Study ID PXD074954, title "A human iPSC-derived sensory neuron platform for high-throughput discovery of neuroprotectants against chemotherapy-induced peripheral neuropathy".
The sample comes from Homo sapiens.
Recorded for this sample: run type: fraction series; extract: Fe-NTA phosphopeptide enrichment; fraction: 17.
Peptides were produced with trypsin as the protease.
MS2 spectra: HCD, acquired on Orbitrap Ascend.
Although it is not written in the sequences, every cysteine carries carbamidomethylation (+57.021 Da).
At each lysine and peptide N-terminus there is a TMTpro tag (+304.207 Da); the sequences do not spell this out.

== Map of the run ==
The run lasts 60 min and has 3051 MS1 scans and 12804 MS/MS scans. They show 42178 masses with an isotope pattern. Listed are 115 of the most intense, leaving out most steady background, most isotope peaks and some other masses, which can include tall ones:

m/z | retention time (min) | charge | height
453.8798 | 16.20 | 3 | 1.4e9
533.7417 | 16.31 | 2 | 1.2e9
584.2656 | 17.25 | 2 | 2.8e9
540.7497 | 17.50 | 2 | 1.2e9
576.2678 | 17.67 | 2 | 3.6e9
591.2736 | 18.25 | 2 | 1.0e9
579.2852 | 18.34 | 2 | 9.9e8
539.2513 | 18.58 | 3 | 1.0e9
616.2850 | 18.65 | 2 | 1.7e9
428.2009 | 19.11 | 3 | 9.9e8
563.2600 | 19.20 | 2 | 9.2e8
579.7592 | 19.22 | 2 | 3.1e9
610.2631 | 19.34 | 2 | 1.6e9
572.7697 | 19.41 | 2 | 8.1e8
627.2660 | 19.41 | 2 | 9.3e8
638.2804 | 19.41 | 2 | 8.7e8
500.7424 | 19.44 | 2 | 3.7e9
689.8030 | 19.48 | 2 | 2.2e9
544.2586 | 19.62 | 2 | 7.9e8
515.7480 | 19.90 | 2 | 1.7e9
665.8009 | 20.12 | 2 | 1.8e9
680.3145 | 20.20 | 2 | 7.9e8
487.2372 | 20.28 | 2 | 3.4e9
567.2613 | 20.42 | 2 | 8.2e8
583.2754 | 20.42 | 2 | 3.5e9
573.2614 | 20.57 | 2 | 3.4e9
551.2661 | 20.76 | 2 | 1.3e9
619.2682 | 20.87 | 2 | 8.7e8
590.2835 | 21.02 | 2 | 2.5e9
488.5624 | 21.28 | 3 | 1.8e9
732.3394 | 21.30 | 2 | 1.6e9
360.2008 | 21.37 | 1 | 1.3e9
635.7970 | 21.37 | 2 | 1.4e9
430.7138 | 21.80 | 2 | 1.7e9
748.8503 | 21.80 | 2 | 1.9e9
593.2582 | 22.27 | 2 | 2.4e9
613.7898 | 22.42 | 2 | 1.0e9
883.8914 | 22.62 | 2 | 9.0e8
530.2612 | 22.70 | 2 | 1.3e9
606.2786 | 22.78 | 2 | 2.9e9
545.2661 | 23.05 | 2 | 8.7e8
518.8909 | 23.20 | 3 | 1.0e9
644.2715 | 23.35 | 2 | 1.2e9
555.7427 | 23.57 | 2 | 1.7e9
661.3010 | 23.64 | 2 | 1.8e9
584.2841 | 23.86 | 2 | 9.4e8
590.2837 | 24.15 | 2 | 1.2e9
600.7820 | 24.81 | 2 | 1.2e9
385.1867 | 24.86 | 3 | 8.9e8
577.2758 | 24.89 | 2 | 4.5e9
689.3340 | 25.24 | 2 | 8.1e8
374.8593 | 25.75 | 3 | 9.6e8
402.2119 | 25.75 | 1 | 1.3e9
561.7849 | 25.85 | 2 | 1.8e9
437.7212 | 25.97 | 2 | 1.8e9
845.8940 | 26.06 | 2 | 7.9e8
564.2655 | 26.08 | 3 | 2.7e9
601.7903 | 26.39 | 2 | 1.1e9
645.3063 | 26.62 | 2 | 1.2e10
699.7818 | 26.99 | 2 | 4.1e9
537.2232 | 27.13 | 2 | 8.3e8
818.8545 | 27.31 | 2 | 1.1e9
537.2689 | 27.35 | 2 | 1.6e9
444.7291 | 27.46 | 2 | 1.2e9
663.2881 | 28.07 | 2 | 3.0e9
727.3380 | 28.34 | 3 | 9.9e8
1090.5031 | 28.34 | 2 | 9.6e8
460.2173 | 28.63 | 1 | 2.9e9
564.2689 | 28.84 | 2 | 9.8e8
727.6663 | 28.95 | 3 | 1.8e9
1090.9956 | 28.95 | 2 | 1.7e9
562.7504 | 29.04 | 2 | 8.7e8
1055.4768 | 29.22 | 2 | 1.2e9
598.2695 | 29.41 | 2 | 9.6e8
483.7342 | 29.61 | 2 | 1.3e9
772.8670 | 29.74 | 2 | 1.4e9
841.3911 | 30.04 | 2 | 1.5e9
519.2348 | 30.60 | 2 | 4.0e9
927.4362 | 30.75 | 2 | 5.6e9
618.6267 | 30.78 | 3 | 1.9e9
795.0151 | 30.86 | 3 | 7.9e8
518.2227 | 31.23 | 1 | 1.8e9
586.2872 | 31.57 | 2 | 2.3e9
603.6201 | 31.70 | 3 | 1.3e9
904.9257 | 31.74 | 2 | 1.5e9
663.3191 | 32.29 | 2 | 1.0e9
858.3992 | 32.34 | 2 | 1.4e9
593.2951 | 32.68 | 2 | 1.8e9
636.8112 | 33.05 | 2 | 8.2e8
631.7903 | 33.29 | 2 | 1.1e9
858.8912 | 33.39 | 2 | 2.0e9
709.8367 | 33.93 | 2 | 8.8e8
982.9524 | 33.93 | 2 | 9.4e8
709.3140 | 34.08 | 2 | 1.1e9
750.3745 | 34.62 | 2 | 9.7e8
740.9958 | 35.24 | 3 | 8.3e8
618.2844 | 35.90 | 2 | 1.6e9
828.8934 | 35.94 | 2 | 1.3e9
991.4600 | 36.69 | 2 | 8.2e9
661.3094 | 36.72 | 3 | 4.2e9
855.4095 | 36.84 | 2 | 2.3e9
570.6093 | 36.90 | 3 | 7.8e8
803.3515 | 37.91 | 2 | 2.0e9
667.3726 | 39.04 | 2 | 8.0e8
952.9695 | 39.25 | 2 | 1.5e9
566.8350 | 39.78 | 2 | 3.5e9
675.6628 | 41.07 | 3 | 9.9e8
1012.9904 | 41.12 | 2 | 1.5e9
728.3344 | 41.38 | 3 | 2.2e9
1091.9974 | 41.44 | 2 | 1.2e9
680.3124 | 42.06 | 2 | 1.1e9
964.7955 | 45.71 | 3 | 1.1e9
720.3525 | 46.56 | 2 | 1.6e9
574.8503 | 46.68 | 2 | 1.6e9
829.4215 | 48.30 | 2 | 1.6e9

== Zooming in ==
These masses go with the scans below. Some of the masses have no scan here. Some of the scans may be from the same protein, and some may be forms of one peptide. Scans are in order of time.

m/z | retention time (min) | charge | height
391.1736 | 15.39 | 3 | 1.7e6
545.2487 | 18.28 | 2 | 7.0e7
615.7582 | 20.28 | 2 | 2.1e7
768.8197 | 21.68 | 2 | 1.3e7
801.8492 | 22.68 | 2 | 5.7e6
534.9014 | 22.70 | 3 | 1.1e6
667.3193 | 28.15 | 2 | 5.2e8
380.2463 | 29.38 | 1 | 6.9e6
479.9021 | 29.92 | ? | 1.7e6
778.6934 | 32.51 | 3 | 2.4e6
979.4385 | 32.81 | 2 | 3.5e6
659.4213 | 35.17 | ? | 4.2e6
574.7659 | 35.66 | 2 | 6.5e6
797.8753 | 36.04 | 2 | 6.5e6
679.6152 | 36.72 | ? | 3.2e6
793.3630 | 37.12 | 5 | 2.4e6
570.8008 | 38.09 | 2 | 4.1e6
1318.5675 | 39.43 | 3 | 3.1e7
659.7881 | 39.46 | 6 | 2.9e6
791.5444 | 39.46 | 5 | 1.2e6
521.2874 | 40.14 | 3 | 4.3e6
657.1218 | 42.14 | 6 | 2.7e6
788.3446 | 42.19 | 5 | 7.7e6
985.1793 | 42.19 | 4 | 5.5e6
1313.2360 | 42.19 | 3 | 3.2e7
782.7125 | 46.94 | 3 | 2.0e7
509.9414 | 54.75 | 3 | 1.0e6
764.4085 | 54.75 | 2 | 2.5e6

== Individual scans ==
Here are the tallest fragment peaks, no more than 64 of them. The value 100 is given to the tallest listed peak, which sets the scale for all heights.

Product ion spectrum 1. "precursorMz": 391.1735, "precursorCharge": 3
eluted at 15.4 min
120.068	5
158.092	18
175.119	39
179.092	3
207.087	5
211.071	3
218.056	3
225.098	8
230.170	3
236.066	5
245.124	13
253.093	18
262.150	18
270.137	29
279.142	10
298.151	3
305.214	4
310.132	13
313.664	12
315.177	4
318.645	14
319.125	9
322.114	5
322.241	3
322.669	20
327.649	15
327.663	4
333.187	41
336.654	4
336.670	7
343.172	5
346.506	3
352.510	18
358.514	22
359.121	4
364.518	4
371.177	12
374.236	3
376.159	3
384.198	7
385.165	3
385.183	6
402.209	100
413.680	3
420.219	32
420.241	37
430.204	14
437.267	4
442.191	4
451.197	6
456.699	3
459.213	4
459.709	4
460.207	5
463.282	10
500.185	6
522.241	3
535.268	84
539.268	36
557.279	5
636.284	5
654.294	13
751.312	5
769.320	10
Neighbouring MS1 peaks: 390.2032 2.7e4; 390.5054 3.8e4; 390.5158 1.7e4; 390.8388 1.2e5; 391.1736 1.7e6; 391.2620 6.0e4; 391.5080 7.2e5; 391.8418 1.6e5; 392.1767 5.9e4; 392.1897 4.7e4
Hits:
1) DDHS(+79.97)ASR | 0.99
Matched peaks:
y1	175.119
y2	262.150
y3	333.187
y4	500.185
y5^2	319.125
b1	420.241
b2	535.268
b3^2	336.670
y1-NH3	158.092
y2-NH3	245.124
y3-H2O	315.177
y4-H3PO4	402.209
y5-H3PO4	539.268
y5-H3PO4^2	270.137
y6-H3PO4	654.294
y6-H3PO4^2	327.649
b3-H2O^2	327.663
b4-H3PO4^2	371.177
parent-H3PO4^3	358.514
parent-H2O^3	385.165
internal DH-CO	225.098
internal DH	253.093
tag ion	305.214

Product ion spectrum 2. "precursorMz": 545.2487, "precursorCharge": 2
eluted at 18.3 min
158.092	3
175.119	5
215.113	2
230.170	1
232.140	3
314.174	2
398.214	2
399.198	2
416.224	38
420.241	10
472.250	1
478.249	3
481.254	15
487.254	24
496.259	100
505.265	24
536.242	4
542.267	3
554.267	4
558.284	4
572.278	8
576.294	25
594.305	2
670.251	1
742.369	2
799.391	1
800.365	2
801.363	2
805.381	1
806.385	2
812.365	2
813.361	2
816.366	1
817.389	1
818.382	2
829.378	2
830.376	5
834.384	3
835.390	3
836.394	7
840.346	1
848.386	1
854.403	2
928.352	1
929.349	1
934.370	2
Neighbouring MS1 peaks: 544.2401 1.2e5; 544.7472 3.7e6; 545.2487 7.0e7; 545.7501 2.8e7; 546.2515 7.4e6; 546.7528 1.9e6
Hits:
1) DSS(+79.97)PSGR | 0.95
2) DS(+79.97)SPSGR | 0.05
Matched peaks (top candidate):
y1	175.119
y2	232.140
y4	416.224
y6	670.251
b1	420.241
y1-NH3	158.092
y2-NH3	215.113
y4-H2O	398.214
y4-NH3	399.198
y6-H3PO4	572.278
b3-H3PO4	576.294
b5-H2O	840.346
parent-H3PO4^2	496.259
parent-H2O^2	536.242

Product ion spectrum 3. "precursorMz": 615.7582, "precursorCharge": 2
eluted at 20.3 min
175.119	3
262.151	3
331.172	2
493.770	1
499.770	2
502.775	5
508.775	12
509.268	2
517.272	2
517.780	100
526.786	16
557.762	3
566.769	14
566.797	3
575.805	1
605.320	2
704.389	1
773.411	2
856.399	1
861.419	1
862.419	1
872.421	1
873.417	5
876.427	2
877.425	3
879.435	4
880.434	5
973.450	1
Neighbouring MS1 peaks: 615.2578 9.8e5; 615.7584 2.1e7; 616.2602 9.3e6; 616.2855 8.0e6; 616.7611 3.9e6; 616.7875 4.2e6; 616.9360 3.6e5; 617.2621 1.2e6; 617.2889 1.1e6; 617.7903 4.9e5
Hits:
1) S(+79.97)GSSVS(+79.97)SR | 0.45
2) SGS(+79.97)SVS(+79.97)SR | 0.35
Matched peaks (top candidate):
y1	175.119
y2	262.151
y3-H3PO4	331.172
y5-H3PO4	517.272
b4-H3PO4	605.320
b5-H3PO4	704.389
parent-H3PO4^2	566.769

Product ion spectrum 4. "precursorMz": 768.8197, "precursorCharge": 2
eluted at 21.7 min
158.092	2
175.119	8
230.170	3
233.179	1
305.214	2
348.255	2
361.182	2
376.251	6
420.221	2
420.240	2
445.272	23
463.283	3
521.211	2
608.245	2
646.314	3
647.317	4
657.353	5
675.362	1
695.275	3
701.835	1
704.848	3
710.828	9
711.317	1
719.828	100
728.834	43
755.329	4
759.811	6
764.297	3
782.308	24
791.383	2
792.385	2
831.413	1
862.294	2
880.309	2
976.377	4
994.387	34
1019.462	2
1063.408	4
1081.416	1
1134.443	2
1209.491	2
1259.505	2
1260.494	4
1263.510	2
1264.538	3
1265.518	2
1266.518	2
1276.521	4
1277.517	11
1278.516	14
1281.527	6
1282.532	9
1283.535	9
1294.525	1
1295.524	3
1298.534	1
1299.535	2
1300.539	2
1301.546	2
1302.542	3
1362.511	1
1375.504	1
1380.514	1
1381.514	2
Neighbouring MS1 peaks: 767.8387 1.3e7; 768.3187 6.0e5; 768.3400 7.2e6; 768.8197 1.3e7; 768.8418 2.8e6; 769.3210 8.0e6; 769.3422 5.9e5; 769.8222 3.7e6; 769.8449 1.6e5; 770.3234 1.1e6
Hits:
1) AS(+79.97)PDSSSCGER | 0.99
Matched peaks:
y1	175.119
y3	361.182
y4	521.211
y5	608.245
y6	695.275
y7	782.308
y9	994.387
b1	376.251
b4	755.329
b10	1362.511
y1-NH3	158.092
y7-H2O	764.297
y8-NH3	880.309
y9-H2O	976.377
y10-H3PO4	1063.408
b2-H3PO4	445.272
b4-H3PO4	657.353
b6-H3PO4	831.413
b10-H3PO4	1264.538
a1	348.255
parent-H3PO4^2	719.828
parent-H2O^2	759.811
tag ion	305.214

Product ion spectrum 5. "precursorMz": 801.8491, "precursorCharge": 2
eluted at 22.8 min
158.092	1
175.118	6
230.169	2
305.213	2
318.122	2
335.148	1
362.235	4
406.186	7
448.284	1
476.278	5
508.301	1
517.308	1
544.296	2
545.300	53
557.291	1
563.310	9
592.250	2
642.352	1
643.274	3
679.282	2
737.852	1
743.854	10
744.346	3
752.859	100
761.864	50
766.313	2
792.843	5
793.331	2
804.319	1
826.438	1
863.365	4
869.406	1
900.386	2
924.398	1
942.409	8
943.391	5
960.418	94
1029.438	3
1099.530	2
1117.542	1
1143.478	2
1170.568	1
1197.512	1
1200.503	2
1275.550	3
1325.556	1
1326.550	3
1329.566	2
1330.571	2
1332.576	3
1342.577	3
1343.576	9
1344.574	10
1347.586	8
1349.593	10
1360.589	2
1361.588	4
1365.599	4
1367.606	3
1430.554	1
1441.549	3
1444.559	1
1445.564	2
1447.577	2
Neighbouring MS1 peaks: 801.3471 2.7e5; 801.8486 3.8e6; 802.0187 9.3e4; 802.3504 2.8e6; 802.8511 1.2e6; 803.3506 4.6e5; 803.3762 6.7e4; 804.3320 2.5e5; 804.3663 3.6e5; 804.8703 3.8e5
Hits:
1) GNS(+79.97)PPSSGEACR | 0.99
Matched peaks:
y1	175.118
y2	335.148
y3	406.186
y5	592.250
y6	679.282
y7	766.313
y8	863.365
y9	960.418
b1	362.235
b2	476.278
b3	643.274
b9	1197.512
y1-NH3	158.092
y2-NH3	318.122
y9-H2O	942.409
y9-NH3	943.391
y10-H3PO4	1029.438
y11-H3PO4	1143.478
b3-H3PO4	545.300
b4-H3PO4	642.352
b6-H3PO4	826.438
b9-H3PO4	1099.530
b10-H3PO4	1170.568
a2	448.284
parent-H3PO4^2	752.859
parent-H2O^2	792.843
parent-NH3^2	793.331
tag ion	305.213

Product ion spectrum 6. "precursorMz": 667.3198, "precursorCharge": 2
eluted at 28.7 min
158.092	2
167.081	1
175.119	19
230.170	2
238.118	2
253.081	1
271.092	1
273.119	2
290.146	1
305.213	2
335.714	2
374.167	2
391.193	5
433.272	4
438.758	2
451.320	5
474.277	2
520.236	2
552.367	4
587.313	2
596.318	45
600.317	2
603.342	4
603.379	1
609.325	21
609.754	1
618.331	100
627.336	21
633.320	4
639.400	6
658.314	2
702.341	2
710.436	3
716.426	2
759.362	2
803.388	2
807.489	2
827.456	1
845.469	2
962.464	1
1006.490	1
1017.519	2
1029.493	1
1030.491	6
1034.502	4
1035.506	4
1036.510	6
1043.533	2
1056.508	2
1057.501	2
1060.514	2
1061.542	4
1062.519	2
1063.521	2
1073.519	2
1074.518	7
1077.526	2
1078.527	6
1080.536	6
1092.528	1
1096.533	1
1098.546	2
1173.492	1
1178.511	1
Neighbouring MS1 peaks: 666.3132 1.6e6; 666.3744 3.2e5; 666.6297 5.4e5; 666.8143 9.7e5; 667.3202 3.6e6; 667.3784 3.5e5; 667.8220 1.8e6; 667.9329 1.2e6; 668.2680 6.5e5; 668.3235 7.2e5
Hits:
1) QTS(+79.97)IETDR | 0.80
2) QT(+79.97)SIETDR | 0.15
Matched peaks (top candidate):
y1	175.119
y2	290.146
y3	391.193
y4	520.236
y5	633.320
b1	433.272
y1-NH3	158.092
y2-NH3	273.119
y3-NH3	374.167
y6-H3PO4	702.341
y7-H3PO4	803.388
b3-H3PO4	603.342
b4-H3PO4	716.426
b5-H3PO4	845.469
b7-H3PO4	1061.542
parent-H3PO4^2	618.331
parent-H2O^2	658.314
tag ion	305.213

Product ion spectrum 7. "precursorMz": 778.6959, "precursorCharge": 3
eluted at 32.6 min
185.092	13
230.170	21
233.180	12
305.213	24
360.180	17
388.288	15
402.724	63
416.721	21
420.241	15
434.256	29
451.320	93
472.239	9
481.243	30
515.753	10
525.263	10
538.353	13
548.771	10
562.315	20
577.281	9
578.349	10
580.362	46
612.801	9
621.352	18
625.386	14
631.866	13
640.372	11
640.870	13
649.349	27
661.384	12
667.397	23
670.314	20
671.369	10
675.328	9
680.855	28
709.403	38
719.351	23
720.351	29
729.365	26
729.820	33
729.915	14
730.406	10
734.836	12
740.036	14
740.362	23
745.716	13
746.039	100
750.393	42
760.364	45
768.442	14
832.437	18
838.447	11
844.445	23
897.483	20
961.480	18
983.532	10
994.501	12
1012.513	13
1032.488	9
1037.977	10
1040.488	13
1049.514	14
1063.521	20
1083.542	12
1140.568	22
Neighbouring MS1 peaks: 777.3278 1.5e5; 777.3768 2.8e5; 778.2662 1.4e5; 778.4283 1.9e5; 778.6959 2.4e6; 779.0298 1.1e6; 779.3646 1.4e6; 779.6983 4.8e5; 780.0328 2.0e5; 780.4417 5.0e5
Hits:
1) ELNS(+79.97)NHDGADETSEK | 0.99
Matched peaks:
y1	451.320
y2	580.362
y3	667.397
y4	768.442
y5	897.483
y6	1012.513
y7	1083.542
y8	1140.568
b1	434.256
b3	661.384
y6-H2O	994.501
b4-H3PO4	730.406
b5-H3PO4	844.445
b7-H3PO4^2	548.771
b8-H3PO4^2	577.281
b9-H3PO4^2	612.801
b10-H3PO4^2	670.314
b11-H3PO4^2	734.836
parent-H3PO4^3	746.039
tag ion	305.213

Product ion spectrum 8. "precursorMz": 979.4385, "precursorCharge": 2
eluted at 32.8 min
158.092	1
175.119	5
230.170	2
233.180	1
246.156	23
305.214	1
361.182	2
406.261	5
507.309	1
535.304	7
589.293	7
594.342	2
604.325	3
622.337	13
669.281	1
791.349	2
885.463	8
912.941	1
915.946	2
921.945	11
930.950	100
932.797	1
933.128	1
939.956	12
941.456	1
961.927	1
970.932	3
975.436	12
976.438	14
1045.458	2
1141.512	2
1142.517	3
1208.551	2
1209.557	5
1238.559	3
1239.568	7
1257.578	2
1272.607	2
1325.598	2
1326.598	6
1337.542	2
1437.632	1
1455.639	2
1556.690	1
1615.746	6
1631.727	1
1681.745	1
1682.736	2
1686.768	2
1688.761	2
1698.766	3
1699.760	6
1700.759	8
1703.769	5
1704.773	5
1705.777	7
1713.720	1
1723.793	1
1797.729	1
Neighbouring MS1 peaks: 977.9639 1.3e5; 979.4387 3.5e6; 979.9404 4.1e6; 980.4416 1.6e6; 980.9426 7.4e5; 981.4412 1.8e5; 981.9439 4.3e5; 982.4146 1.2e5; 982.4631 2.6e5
Hits:
1) TESPPS(+79.97)PSSDVEDAR | 0.99
Matched peaks:
y1	175.119
y2	246.156
y3	361.182
y5	589.293
y7	791.349
y9	975.436
b1	406.261
b2	535.304
b3	622.337
y1-NH3	158.092
y11-H3PO4	1141.512
y12-H3PO4	1238.559
y13-H3PO4	1325.598
b3-H2O	604.325
b6-H3PO4	885.463
a2	507.309
a3	594.342
parent-NH3^2	970.932
tag ion	305.214
y9 iso1	976.438
y11-H3PO4 iso1	1142.517

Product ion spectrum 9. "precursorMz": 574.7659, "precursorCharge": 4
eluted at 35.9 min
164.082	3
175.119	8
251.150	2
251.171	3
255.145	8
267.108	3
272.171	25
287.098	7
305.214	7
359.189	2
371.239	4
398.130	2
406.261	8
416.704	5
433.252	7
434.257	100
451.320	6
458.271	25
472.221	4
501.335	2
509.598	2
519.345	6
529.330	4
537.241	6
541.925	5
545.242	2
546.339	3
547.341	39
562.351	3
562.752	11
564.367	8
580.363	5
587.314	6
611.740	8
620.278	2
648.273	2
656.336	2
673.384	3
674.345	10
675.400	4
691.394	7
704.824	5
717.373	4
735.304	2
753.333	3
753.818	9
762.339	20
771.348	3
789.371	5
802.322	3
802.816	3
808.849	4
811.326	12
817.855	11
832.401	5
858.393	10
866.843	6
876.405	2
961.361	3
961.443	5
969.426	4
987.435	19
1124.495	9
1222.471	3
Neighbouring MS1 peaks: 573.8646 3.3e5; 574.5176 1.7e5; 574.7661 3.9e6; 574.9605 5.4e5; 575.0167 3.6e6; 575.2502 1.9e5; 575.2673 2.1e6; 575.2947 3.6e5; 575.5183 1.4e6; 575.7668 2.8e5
Hits:
1) EIQN(+0.98)GNLHES(+79.97)DSESVPR | 0.90
Matched peaks:
y1	175.119
y2	272.171
y3	371.239
y4	458.271
y5	587.314
y6	674.345
y7	789.371
y10	1222.471
y10^2	611.740
y13^2	753.818
y14^2	811.326
b1	434.257
b2	547.341
b3	675.400
y2-NH3	255.145
y6-H2O	656.336
y8-H3PO4	858.393
y9-H3PO4	987.435
y10-H3PO4	1124.495
y10-H3PO4^2	562.752
y13-H3PO4^2	704.824
y14-H3PO4^2	762.339
y14-H2O^2	802.322
y14-NH3^2	802.816
y15-NH3^2	866.843
b2-H2O	529.330
a1	406.261
a2	519.345
internal LH	251.150
internal HE	267.108
internal N(+0.98)GN	287.098
tag ion	305.214

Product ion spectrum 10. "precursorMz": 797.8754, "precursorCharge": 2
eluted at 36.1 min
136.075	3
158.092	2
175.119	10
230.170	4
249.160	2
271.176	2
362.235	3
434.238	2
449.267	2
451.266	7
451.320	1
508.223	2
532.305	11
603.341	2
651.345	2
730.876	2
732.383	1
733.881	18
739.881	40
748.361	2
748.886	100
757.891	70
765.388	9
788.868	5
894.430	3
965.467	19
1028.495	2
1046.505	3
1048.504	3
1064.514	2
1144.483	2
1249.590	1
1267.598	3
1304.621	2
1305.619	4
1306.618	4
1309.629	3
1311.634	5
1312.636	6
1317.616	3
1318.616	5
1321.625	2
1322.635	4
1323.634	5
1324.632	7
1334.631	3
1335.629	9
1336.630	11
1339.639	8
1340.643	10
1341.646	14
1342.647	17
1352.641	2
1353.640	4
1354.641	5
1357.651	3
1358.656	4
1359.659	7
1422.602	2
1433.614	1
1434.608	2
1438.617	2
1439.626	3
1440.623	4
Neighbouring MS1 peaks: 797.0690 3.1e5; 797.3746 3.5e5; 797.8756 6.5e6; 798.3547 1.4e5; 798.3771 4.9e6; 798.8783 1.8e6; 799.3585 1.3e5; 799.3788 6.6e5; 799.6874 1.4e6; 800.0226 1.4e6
Hits:
1) GST(+79.97)AENAEYLR | 0.98
Matched peaks:
y1	175.119
y3	451.266
y5	651.345
y6	765.388
y7	894.430
y8	965.467
b1	362.235
b2	449.267
b8	1144.483
y1-NH3	158.092
y2-NH3	271.176
y3-NH3	434.238
y6-NH3	748.361
y9-H3PO4	1048.504
b3-H3PO4	532.305
b4-H3PO4	603.341
b5-H3PO4	732.383
b8-H3PO4	1046.505
parent-H3PO4^2	748.886
parent-H2O^2	788.868
Imm-Y	136.075

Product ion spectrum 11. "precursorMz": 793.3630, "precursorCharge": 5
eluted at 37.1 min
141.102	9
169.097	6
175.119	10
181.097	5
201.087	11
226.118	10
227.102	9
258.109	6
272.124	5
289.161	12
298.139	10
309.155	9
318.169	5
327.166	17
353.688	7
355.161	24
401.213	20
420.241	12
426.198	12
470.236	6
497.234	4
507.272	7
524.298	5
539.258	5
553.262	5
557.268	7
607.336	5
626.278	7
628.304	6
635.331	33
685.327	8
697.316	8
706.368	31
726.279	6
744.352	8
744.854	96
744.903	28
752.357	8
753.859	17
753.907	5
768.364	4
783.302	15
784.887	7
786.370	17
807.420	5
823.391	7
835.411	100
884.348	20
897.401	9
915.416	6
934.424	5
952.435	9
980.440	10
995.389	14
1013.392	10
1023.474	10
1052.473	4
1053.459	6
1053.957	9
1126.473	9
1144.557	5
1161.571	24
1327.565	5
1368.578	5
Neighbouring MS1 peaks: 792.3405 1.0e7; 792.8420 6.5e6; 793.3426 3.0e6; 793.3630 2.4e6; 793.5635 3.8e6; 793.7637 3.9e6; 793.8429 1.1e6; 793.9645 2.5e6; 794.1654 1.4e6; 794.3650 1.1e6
Hits:
1) DSQAEPTQPEQAAEAPAEGGPQTNQLETGASS(+79.97)PER | 0.98
Matched peaks:
y1	175.119
y3	401.213
y6	726.279
y7	783.302
y8	884.348
y9	1013.392
y10	1126.473
y12	1368.578
y20^2	1053.459
b1	420.241
b2	507.272
b3	635.331
b4	706.368
b5	835.411
b8	1161.571
y4-H3PO4	470.236
y5-H3PO4	557.268
y6-H3PO4	628.304
y7-H3PO4	685.327
y8-H3PO4	786.370
y9-H3PO4	915.416
y9-H2O	995.389
a3	607.336
a5	807.420
internal AP-CO	141.102
internal AP	169.097
internal AE	201.087
internal QP	226.118
internal EP	227.102
internal EQ	258.109
internal AAE	272.124
internal AEP	298.139
internal PTQ-H2O	309.155
internal PTQ	327.166
internal QPE	355.161
internal QAEP	426.198
internal PEQAA	497.234
internal PTQPE	553.262
internal PEQAAE	626.278
y20^2 iso1	1053.957

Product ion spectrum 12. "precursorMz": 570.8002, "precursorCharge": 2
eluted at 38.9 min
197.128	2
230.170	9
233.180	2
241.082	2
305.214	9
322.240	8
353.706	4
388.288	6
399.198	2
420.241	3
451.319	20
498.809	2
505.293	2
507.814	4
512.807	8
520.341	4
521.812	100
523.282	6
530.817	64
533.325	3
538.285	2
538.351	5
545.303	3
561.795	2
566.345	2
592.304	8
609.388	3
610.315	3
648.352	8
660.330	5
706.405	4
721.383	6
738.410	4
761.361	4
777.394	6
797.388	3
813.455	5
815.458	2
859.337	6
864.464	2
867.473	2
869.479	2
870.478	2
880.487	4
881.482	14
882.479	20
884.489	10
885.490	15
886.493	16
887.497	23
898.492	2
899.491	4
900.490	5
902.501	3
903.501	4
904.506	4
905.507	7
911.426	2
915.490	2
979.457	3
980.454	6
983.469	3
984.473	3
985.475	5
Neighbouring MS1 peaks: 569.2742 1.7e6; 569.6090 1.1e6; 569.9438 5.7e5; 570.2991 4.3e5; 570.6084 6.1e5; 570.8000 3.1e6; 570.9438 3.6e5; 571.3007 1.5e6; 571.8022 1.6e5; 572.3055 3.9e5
Hits: no confident match

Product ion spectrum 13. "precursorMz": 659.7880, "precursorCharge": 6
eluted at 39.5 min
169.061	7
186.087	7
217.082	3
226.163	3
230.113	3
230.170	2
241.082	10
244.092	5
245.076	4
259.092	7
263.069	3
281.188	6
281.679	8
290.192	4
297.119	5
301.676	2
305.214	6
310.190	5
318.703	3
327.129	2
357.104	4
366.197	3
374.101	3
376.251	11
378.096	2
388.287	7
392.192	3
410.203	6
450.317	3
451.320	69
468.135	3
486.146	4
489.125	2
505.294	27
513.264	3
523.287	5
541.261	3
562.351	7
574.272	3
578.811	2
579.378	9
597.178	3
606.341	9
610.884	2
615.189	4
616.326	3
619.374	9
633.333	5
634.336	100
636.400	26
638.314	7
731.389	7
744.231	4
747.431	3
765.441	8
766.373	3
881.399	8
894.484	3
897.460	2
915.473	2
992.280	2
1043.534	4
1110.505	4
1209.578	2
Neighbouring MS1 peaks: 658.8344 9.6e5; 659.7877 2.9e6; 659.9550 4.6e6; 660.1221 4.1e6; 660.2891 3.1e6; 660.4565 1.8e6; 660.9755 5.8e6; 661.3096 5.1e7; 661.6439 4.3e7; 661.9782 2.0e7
Hits:
1) AEEPPSQLDQDTQVQDM(+15.99)DEGS(+79.97)DDEEEGQK | 0.55
2) AEEPPSQLDQDT(+79.97)QVQDM(+15.99)DEGSDDEEEGQK | 0.30
Matched peaks (top candidate):
y1	451.320
y1^2	226.163
y2	579.378
y2^2	290.192
y3	636.400
y3^2	318.703
y4	765.441
y5	894.484
b1	376.251
b2	505.294
b3	634.336
b4	731.389
b6	915.473
b7	1043.534
y2-NH3	562.351
y2-NH3^2	281.679
y3-NH3	619.374
y3-NH3^2	310.190
y4-H2O	747.431
b3-H2O	616.326
b6-H2O	897.460
a3	606.341
internal GQ	186.087
internal DT	217.082
internal TQ	230.113
internal EE-H2O	241.082
internal DQ	244.092
internal DE	245.076
internal EE	259.092
internal DM(+15.99)	263.069
internal DM(+15.99)D	378.096
internal PPSQ	410.203
internal PPSQL	523.287
internal PSQLD	541.261
internal PPSQLD	638.314
tag ion	305.214

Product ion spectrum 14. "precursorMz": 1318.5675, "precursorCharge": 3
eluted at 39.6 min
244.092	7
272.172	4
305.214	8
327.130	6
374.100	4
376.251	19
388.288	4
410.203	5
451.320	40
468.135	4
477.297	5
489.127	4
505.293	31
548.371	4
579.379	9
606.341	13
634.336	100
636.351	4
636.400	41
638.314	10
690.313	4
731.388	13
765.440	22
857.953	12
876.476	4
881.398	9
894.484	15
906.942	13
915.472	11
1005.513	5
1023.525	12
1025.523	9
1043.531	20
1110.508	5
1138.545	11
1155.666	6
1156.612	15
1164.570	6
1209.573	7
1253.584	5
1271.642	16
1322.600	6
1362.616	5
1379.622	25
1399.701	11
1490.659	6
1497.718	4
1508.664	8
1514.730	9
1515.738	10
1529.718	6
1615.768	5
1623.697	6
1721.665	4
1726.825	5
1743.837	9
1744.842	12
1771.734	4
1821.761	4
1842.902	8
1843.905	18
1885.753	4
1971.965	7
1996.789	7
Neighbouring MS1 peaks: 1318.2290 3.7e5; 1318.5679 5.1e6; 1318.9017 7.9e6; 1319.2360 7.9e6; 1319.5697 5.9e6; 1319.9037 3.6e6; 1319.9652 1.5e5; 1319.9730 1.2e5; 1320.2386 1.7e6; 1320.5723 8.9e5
Hits:
1) AEEPPSQLDQDTQVQDM(+15.99)DEGS(+79.97)DDEEEGQK | 0.99
Matched peaks:
y1	451.320
y2	579.379
y3	636.400
y4	765.440
y5	894.484
y6	1023.525
y7	1138.545
y8	1253.584
y12	1721.665
b1	376.251
b2	505.293
b3	634.336
b4	731.388
b6	915.472
b7	1043.531
b8	1156.612
b9	1271.642
b10	1399.701
b11	1514.730
b12	1615.768
b13	1743.837
b14	1842.902
y5-H2O	876.476
y6-H2O	1005.513
y9-H3PO4	1322.600
y10-H3PO4	1379.622
y10-H3PO4^2	690.313
y11-H3PO4	1508.664
y12-H3PO4	1623.697
y14-H3PO4	1885.753
b7-H2O	1025.523
a2	477.297
a3	606.341
internal DQ	244.092
internal PPSQ	410.203
internal PPSQLD	638.314
tag ion	305.214
b11 iso1	1515.738
b13 iso1	1744.842

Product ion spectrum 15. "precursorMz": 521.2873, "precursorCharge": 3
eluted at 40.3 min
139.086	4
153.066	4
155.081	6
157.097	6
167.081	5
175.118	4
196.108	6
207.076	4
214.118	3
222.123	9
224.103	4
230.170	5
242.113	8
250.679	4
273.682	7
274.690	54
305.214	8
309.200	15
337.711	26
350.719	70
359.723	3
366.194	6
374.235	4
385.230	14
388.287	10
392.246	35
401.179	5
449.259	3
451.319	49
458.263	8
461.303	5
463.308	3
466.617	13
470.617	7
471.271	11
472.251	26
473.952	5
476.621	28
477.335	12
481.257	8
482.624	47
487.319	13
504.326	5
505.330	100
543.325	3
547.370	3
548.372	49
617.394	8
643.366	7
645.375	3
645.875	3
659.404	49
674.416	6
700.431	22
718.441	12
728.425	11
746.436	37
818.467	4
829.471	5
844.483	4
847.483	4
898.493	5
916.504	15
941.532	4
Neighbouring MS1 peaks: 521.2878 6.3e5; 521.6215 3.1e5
Hits:
1) SLPGSTS(+79.97)PK | 0.99
Matched peaks:
y1	451.319
y2	548.372
y2^2	274.690
b1	392.246
b2	505.330
b4	659.404
b5	746.436
b6	847.483
y3-H3PO4	617.394
y3-H3PO4^2	309.200
y4-H3PO4	718.441
y4-H3PO4^2	359.723
b2-H2O	487.319
b5-H2O	728.425
b6-H2O	829.471
b7-H3PO4	916.504
a2	477.335
internal PG	155.081
internal PGS-H2O	224.103
internal PGS	242.113
tag ion	305.214

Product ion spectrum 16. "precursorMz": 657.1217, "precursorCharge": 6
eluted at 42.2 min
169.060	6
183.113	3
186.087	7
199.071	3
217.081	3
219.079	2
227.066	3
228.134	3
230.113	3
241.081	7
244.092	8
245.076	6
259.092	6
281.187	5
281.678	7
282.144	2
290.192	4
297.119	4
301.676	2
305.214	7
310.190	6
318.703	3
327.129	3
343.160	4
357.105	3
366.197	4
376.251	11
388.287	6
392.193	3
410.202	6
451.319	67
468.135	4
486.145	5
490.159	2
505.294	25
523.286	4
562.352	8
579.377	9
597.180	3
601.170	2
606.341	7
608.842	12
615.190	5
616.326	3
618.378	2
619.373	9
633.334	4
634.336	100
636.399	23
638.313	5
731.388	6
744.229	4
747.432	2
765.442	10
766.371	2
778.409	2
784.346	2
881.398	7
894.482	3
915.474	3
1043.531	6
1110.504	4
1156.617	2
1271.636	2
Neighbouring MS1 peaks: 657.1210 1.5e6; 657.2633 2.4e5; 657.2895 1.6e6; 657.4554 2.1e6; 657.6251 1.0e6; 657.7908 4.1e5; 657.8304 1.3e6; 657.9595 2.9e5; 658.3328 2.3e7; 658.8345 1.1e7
Against scan 14, the neutral mass is about 15.99 Da lighter. Recurring here: that scan's b7, b8, b9, y1, y2, y3, y4 and y5.
Hits:
1) AEEPPSQLDQDTQVQDMDEGS(+79.97)DDEEEGQK | 0.55
2) AEEPPSQLDQDT(+79.97)QVQDMDEGSDDEEEGQK | 0.30
Matched peaks (top candidate):
y1	451.319
y2	579.377
y2^2	290.192
y3	636.399
y3^2	318.703
y4	765.442
y5	894.482
b1	376.251
b2	505.294
b3	634.336
b4	731.388
b6	915.474
b7	1043.531
b8	1156.617
b9	1271.636
y2-NH3	562.352
y2-NH3^2	281.678
y3-NH3	619.373
y3-NH3^2	310.190
y4-H2O	747.432
b3-H2O	616.326
a3	606.341
internal GQ	186.087
internal DT-H2O	199.071
internal DT	217.081
internal DE-H2O	227.066
internal QV	228.134
internal TQ	230.113
internal EE-H2O	241.081
internal DQ	244.092
internal DE	245.076
internal EE	259.092
internal PPS	282.144
internal VQD	343.160
internal PPSQ	410.202
internal QDMD	490.159
internal PPSQL	523.286
internal PPSQLD	638.313
tag ion	305.214

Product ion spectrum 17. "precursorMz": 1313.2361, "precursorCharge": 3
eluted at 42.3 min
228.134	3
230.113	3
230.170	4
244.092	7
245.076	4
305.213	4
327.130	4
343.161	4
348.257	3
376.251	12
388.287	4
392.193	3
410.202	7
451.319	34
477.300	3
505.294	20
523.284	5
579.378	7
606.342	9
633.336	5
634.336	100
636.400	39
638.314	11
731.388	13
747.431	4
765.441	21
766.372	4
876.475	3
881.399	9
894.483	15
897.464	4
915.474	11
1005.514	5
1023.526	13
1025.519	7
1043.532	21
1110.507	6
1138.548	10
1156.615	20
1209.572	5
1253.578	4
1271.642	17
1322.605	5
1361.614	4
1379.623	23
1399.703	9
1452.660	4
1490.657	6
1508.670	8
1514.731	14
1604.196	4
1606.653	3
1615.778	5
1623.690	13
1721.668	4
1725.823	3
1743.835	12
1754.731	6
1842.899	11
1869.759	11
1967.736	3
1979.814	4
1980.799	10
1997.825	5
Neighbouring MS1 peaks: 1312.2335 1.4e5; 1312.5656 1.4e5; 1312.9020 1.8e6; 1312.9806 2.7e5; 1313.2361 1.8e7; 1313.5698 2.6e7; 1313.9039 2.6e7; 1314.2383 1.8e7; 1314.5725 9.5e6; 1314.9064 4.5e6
Relative to scan 14, this peptide measures about 15.99 Da lighter. Shared peaks include scan 14's y2, y3, y4, y5, y6, y7, y8 and y12.
Hits:
1) AEEPPSQLDQDTQVQDMDEGS(+79.97)DDEEEGQK | 0.99
Matched peaks:
y1	451.319
y2	579.378
y3	636.400
y4	765.441
y5	894.483
y6	1023.526
y7	1138.548
y8	1253.578
y11	1606.653
y12	1721.668
y14	1967.736
b1	376.251
b2	505.294
b3	634.336
b4	731.388
b6	915.474
b7	1043.532
b8	1156.615
b9	1271.642
b10	1399.703
b11	1514.731
b12	1615.778
b13	1743.835
b14	1842.899
y4-H2O	747.431
y5-H2O	876.475
y6-H2O	1005.514
y9-H3PO4	1322.605
y10-H3PO4	1379.623
y11-H3PO4	1508.670
y12-H3PO4	1623.690
y13-H3PO4	1754.731
y14-H3PO4	1869.759
y15-H3PO4	1997.825
b6-H2O	897.464
b7-H2O	1025.519
b13-H2O	1725.823
a1	348.257
a2	477.300
a3	606.342
internal QV	228.134
internal TQ	230.113
internal DQ	244.092
internal DE	245.076
internal VQD	343.161
internal PPSQ	410.202
internal PPSQL	523.284
internal PPSQLD	638.314
tag ion	305.213

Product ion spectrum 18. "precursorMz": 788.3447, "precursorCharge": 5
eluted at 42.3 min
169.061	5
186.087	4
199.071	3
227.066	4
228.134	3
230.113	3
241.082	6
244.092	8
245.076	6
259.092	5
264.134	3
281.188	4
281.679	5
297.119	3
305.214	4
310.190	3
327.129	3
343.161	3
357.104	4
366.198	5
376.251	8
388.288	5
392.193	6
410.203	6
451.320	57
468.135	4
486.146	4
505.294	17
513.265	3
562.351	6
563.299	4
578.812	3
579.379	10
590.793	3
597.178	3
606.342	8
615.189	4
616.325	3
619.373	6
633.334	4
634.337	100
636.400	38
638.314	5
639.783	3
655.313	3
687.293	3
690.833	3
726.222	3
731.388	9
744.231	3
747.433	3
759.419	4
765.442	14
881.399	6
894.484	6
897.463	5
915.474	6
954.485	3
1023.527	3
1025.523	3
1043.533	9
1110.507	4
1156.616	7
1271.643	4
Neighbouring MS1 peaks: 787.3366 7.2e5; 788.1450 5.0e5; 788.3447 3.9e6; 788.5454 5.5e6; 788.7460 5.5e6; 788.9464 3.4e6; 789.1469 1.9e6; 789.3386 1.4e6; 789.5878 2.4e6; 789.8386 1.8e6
The same neutral mass as scan 17, in a different charge state and at about the same time. The peaks in common include scan 17's b8, b9, y1, y2, y3, y4, y5 and y6.
Hits:
1) AEEPPSQLDQDTQVQDMDEGS(+79.97)DDEEEGQK | 0.60
2) AEEPPSQLDQDT(+79.97)QVQDMDEGSDDEEEGQK | 0.35
Matched peaks (top candidate):
y1	451.320
y2	579.379
y3	636.400
y4	765.442
y5	894.484
y6	1023.527
b1	376.251
b2	505.294
b3	634.337
b4	731.388
b6	915.474
b7	1043.533
b8	1156.616
b9	1271.643
y2-NH3	562.351
y2-NH3^2	281.679
y3-NH3	619.373
y3-NH3^2	310.190
y4-H2O	747.433
b3-H2O	616.325
b6-H2O	897.463
b7-H2O	1025.523
a3	606.342
internal GQ	186.087
internal DE-H2O	227.066
internal QV	228.134
internal TQ	230.113
internal EE-H2O	241.082
internal DQ	244.092
internal DE	245.076
internal EE	259.092
internal VQD	343.161
internal PPSQ	410.203
internal PPSQLD	638.314
tag ion	305.214

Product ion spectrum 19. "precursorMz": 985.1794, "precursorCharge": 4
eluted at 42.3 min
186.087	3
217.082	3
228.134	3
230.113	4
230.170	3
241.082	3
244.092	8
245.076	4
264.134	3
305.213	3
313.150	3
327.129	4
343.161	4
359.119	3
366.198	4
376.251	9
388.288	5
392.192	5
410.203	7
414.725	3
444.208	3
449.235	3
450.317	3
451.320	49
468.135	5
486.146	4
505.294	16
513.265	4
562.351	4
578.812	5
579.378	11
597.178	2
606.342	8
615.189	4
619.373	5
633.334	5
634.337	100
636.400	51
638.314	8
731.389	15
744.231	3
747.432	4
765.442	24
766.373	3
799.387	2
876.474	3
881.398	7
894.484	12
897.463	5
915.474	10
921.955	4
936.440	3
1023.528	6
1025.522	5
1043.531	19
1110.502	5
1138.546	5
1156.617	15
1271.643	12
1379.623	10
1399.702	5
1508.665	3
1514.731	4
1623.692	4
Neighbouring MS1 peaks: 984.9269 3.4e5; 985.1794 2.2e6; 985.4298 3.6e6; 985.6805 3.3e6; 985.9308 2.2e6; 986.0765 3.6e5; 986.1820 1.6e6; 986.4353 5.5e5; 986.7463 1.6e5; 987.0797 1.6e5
Same neutral mass as scan 17, at another charge and at about the same time. The peaks in common include scan 17's b11, y1, y2, y3, y4, y5, y6 and y7.
Hits:
1) AEEPPSQLDQDTQVQDMDEGS(+79.97)DDEEEGQK | 0.95
Matched peaks:
y1	451.320
y2	579.378
y3	636.400
y4	765.442
y5	894.484
y6	1023.528
y7	1138.546
b1	376.251
b2	505.294
b3	634.337
b4	731.389
b6	915.474
b7	1043.531
b8	1156.617
b9	1271.643
b10	1399.702
b11	1514.731
y2-NH3	562.351
y3-NH3	619.373
y4-H2O	747.432
y5-H2O	876.474
y10-H3PO4	1379.623
y11-H3PO4	1508.665
y12-H3PO4	1623.692
b6-H2O	897.463
b7-H2O	1025.522
a3	606.342
internal GQ	186.087
internal DT	217.082
internal QV	228.134
internal TQ	230.113
internal DQ	244.092
internal DE	245.076
internal PSQ	313.150
internal VQD	343.161
internal DQD	359.119
internal PPSQ	410.203
internal SQLD	444.208
internal PPSQLD	638.314
tag ion	305.213

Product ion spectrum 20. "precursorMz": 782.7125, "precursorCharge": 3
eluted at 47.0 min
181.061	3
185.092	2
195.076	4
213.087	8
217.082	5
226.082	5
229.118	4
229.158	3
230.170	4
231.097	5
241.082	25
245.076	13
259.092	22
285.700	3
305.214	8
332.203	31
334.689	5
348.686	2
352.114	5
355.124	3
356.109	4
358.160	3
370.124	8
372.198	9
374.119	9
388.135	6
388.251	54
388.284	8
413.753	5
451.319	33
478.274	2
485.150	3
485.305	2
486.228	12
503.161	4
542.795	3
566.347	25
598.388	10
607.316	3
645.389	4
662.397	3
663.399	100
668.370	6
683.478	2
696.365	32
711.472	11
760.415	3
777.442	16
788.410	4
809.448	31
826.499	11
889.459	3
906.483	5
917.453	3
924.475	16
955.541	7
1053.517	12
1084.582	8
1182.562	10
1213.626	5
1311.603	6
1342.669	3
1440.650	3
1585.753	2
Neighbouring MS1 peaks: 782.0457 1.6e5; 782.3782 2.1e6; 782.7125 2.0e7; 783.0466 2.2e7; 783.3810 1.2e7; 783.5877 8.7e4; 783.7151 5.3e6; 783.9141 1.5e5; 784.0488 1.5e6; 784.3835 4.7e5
Hits:
1) T(+79.97)PLLDEEEEENPDK | 0.99
Matched peaks:
y1	451.319
y2	566.347
y3	663.399
y3^2	332.203
y4	777.442
y5	906.483
b1	486.228
b3	696.365
b4	809.448
b5	924.475
b6	1053.517
b7	1182.562
b8	1311.603
b9	1440.650
y3-H2O	645.389
y4-NH3	760.415
y5-NH3	889.459
b2-H3PO4	485.305
b3-H3PO4	598.388
b4-H3PO4	711.472
b5-H3PO4	826.499
b6-H3PO4	955.541
b7-H3PO4	1084.582
b8-H3PO4	1213.626
b9-H3PO4	1342.669
b11-H3PO4	1585.753
a3	668.370
internal PD-CO	185.092
internal PD	213.087
internal DE-CO	217.082
internal LD	229.118
internal EE-CO	231.097
internal EE-H2O	241.082
internal DE	245.076
internal EE	259.092
internal DEE-H2O	356.109
internal LDE	358.160
internal EEE-H2O	370.124
internal DEE	374.119
internal EEE	388.135
internal DEEE	503.161
tag ion	305.214

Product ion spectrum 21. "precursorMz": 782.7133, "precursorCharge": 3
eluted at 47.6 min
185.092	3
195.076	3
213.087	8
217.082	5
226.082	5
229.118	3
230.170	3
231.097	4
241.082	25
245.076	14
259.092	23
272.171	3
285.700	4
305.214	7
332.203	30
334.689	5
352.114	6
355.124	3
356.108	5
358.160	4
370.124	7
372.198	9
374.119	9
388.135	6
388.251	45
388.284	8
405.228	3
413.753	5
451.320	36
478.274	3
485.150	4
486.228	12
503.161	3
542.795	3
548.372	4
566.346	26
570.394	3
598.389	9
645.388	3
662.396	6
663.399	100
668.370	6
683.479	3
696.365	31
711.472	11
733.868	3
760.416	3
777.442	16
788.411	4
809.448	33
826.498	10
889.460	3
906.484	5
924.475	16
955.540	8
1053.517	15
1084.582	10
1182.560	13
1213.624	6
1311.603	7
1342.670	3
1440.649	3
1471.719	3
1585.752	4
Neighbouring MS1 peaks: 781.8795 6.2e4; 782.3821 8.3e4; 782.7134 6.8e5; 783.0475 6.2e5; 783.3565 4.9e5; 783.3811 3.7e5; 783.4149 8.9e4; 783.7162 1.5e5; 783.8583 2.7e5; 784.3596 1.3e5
Same precursor as scan 20. The peaks in common include scan 20's b8, b9, y1, y2, y3, y3^2, y4 and y5.
Hits:
1) T(+79.97)PLLDEEEEENPDK | 0.99
Matched peaks:
y1	451.320
y2	566.346
y3	663.399
y3^2	332.203
y4	777.442
y5	906.484
b1	486.228
b3	696.365
b4	809.448
b5	924.475
b6	1053.517
b7	1182.560
b8	1311.603
b9	1440.649
y3-H2O	645.388
y4-NH3	760.416
y5-NH3	889.460
b3-H3PO4	598.389
b4-H3PO4	711.472
b5-H3PO4	826.498
b6-H3PO4	955.540
b7-H3PO4	1084.582
b8-H3PO4	1213.624
b9-H3PO4	1342.670
b10-H3PO4	1471.719
b11-H3PO4	1585.752
a3	668.370
internal PD-CO	185.092
internal PD	213.087
internal DE-CO	217.082
internal LD	229.118
internal EE-CO	231.097
internal EE-H2O	241.082
internal DE	245.076
internal EE	259.092
internal DEE-H2O	356.108
internal LDE	358.160
internal EEE-H2O	370.124
internal DEE	374.119
internal EEE	388.135
internal DEEE	503.161
tag ion	305.214

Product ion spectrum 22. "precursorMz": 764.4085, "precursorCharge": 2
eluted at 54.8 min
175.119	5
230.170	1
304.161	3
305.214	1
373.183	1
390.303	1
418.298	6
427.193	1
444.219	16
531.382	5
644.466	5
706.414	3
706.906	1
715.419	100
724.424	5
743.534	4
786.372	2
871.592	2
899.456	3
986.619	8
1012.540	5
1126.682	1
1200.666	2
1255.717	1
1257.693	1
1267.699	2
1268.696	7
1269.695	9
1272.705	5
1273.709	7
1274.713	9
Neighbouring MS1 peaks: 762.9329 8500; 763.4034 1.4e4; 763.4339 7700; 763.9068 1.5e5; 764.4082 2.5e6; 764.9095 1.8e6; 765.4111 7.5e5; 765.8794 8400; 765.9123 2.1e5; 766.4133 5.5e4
Hits:
1) LLIVQDAS(+79.97)ER | 0.99
Matched peaks:
y1	175.119
y2	304.161
b1	418.298
b2	531.382
b3	644.466
b4	743.534
b5	871.592
b6	986.619
y3-H3PO4	373.183
y4-H3PO4	444.219
y7-H3PO4	786.372
y8-H3PO4	899.456
y9-H3PO4	1012.540
b8-H3PO4	1126.682
b9-H3PO4	1255.717
a1	390.303
parent-H3PO4^2	715.419
tag ion	305.214

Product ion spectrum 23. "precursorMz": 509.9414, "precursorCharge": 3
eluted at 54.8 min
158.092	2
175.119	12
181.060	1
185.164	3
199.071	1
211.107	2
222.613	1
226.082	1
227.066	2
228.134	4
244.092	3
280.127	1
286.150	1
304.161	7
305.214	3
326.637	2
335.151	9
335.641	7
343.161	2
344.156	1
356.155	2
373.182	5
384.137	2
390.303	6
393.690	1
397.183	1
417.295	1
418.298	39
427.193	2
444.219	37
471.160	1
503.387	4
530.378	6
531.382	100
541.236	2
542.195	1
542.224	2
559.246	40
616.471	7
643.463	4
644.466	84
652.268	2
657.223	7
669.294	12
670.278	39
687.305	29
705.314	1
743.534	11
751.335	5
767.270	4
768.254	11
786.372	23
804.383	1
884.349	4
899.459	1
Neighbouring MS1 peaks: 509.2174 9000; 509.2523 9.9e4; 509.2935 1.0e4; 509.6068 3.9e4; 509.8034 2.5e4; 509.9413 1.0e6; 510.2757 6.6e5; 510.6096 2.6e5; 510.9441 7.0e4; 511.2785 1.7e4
The same neutral mass as scan 22, in a different charge state and at about the same time. Shared peaks include scan 22's b1, b2, b3, b4, y1 and y2.
Hits:
1) LLIVQDAS(+79.97)ER | 0.99
Matched peaks:
y1	175.119
y2	304.161
y3	471.160
y4	542.195
y5	657.223
y7	884.349
b1	418.298
b2	531.382
b3	644.466
b4	743.534
y1-NH3	158.092
y2-H2O	286.150
y3-H3PO4	373.182
y4-H3PO4	444.219
y4-H3PO4^2	222.613
y5-H3PO4	559.246
y5-H3PO4^2	280.127
y6-H3PO4	687.305
y6-H2O	767.270
y6-NH3	768.254
y6-H3PO4^2	344.156
y6-H2O^2	384.137
y7-H3PO4	786.372
y7-H3PO4^2	393.690
y8-H3PO4	899.459
a1	390.303
a2	503.387
a3	616.471
internal VQ	228.134
internal QD	244.092
internal VQD	343.161
tag ion	305.214

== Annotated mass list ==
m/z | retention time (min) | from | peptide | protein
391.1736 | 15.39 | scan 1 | DDHS(+79.97)ASR | PPHLN1
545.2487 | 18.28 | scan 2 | DSS(+79.97)PSGR (site uncertain) | RBM15B
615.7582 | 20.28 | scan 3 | S(+79.97)GSSVS(+79.97)SR (only a guess) | PPHLN1, if the peptide is right
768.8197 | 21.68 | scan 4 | AS(+79.97)PDSSSCGER | LZTS2
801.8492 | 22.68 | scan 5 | GNS(+79.97)PPSSGEACR | NAA10
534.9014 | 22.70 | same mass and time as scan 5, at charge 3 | GNS(+79.97)PPSSGEACR | NAA10
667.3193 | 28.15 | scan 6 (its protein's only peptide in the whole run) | QTS(+79.97)IETDR (site uncertain) | RABGEF1 (rests on one peptide)
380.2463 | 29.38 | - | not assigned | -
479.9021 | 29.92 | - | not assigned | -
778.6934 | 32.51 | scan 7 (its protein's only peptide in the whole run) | ELNS(+79.97)NHDGADETSEK | SET (rests on one peptide)
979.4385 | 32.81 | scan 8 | TESPPS(+79.97)PSSDVEDAR | LZTS2
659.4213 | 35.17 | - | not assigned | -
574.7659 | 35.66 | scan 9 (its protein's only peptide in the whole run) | EIQN(+0.98)GNLHES(+79.97)DSESVPR | KTN1 (rests on one peptide)
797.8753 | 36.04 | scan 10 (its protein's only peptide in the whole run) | GST(+79.97)AENAEYLR | EGFR (rests on one peptide)
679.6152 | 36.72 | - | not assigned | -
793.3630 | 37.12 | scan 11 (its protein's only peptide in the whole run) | DSQAEPTQPEQAAEAPAEGGPQTNQLETGASS(+79.97)PER | ZBTB20 (rests on one peptide)
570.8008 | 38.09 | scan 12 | not assigned | -
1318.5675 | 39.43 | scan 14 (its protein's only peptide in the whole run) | AEEPPSQLDQDTQVQDM(+15.99)DEGS(+79.97)DDEEEGQK | SF3A1 (rests on one peptide)
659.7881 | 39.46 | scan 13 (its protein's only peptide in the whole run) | AEEPPSQLDQDTQVQDM(+15.99)DEGS(+79.97)DDEEEGQK (site uncertain) | SF3A1 (rests on one peptide)
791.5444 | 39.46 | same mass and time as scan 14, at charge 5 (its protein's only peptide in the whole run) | AEEPPSQLDQDTQVQDM(+15.99)DEGS(+79.97)DDEEEGQK | SF3A1 (rests on one peptide)
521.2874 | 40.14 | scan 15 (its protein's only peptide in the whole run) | SLPGSTS(+79.97)PK | KCNB1 (rests on one peptide)
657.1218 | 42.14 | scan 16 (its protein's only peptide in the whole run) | AEEPPSQLDQDTQVQDMDEGS(+79.97)DDEEEGQK (site uncertain) | SF3A1 (rests on one peptide)
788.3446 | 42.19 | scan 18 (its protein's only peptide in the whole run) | AEEPPSQLDQDTQVQDMDEGS(+79.97)DDEEEGQK (site uncertain) | SF3A1 (rests on one peptide)
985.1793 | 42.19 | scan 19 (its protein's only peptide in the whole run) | AEEPPSQLDQDTQVQDMDEGS(+79.97)DDEEEGQK | SF3A1 (rests on one peptide)
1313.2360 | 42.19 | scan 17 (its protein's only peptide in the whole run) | AEEPPSQLDQDTQVQDMDEGS(+79.97)DDEEEGQK | SF3A1 (rests on one peptide)
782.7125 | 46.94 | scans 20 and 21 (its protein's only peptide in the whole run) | T(+79.97)PLLDEEEEENPDK | ATP2B4 (rests on one peptide)
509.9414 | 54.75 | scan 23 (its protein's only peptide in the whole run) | LLIVQDAS(+79.97)ER | STARD3NL (rests on one peptide)
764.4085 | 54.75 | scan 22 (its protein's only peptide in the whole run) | LLIVQDAS(+79.97)ER | STARD3NL (rests on one peptide)

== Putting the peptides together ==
- Scans 4 and 8: 2 peptides of Leucine zipper putative tumor suppressor 2 (LZTS2, Q9BRK4). These scans cover residues 97-111 and 300-310 of its 669 residues.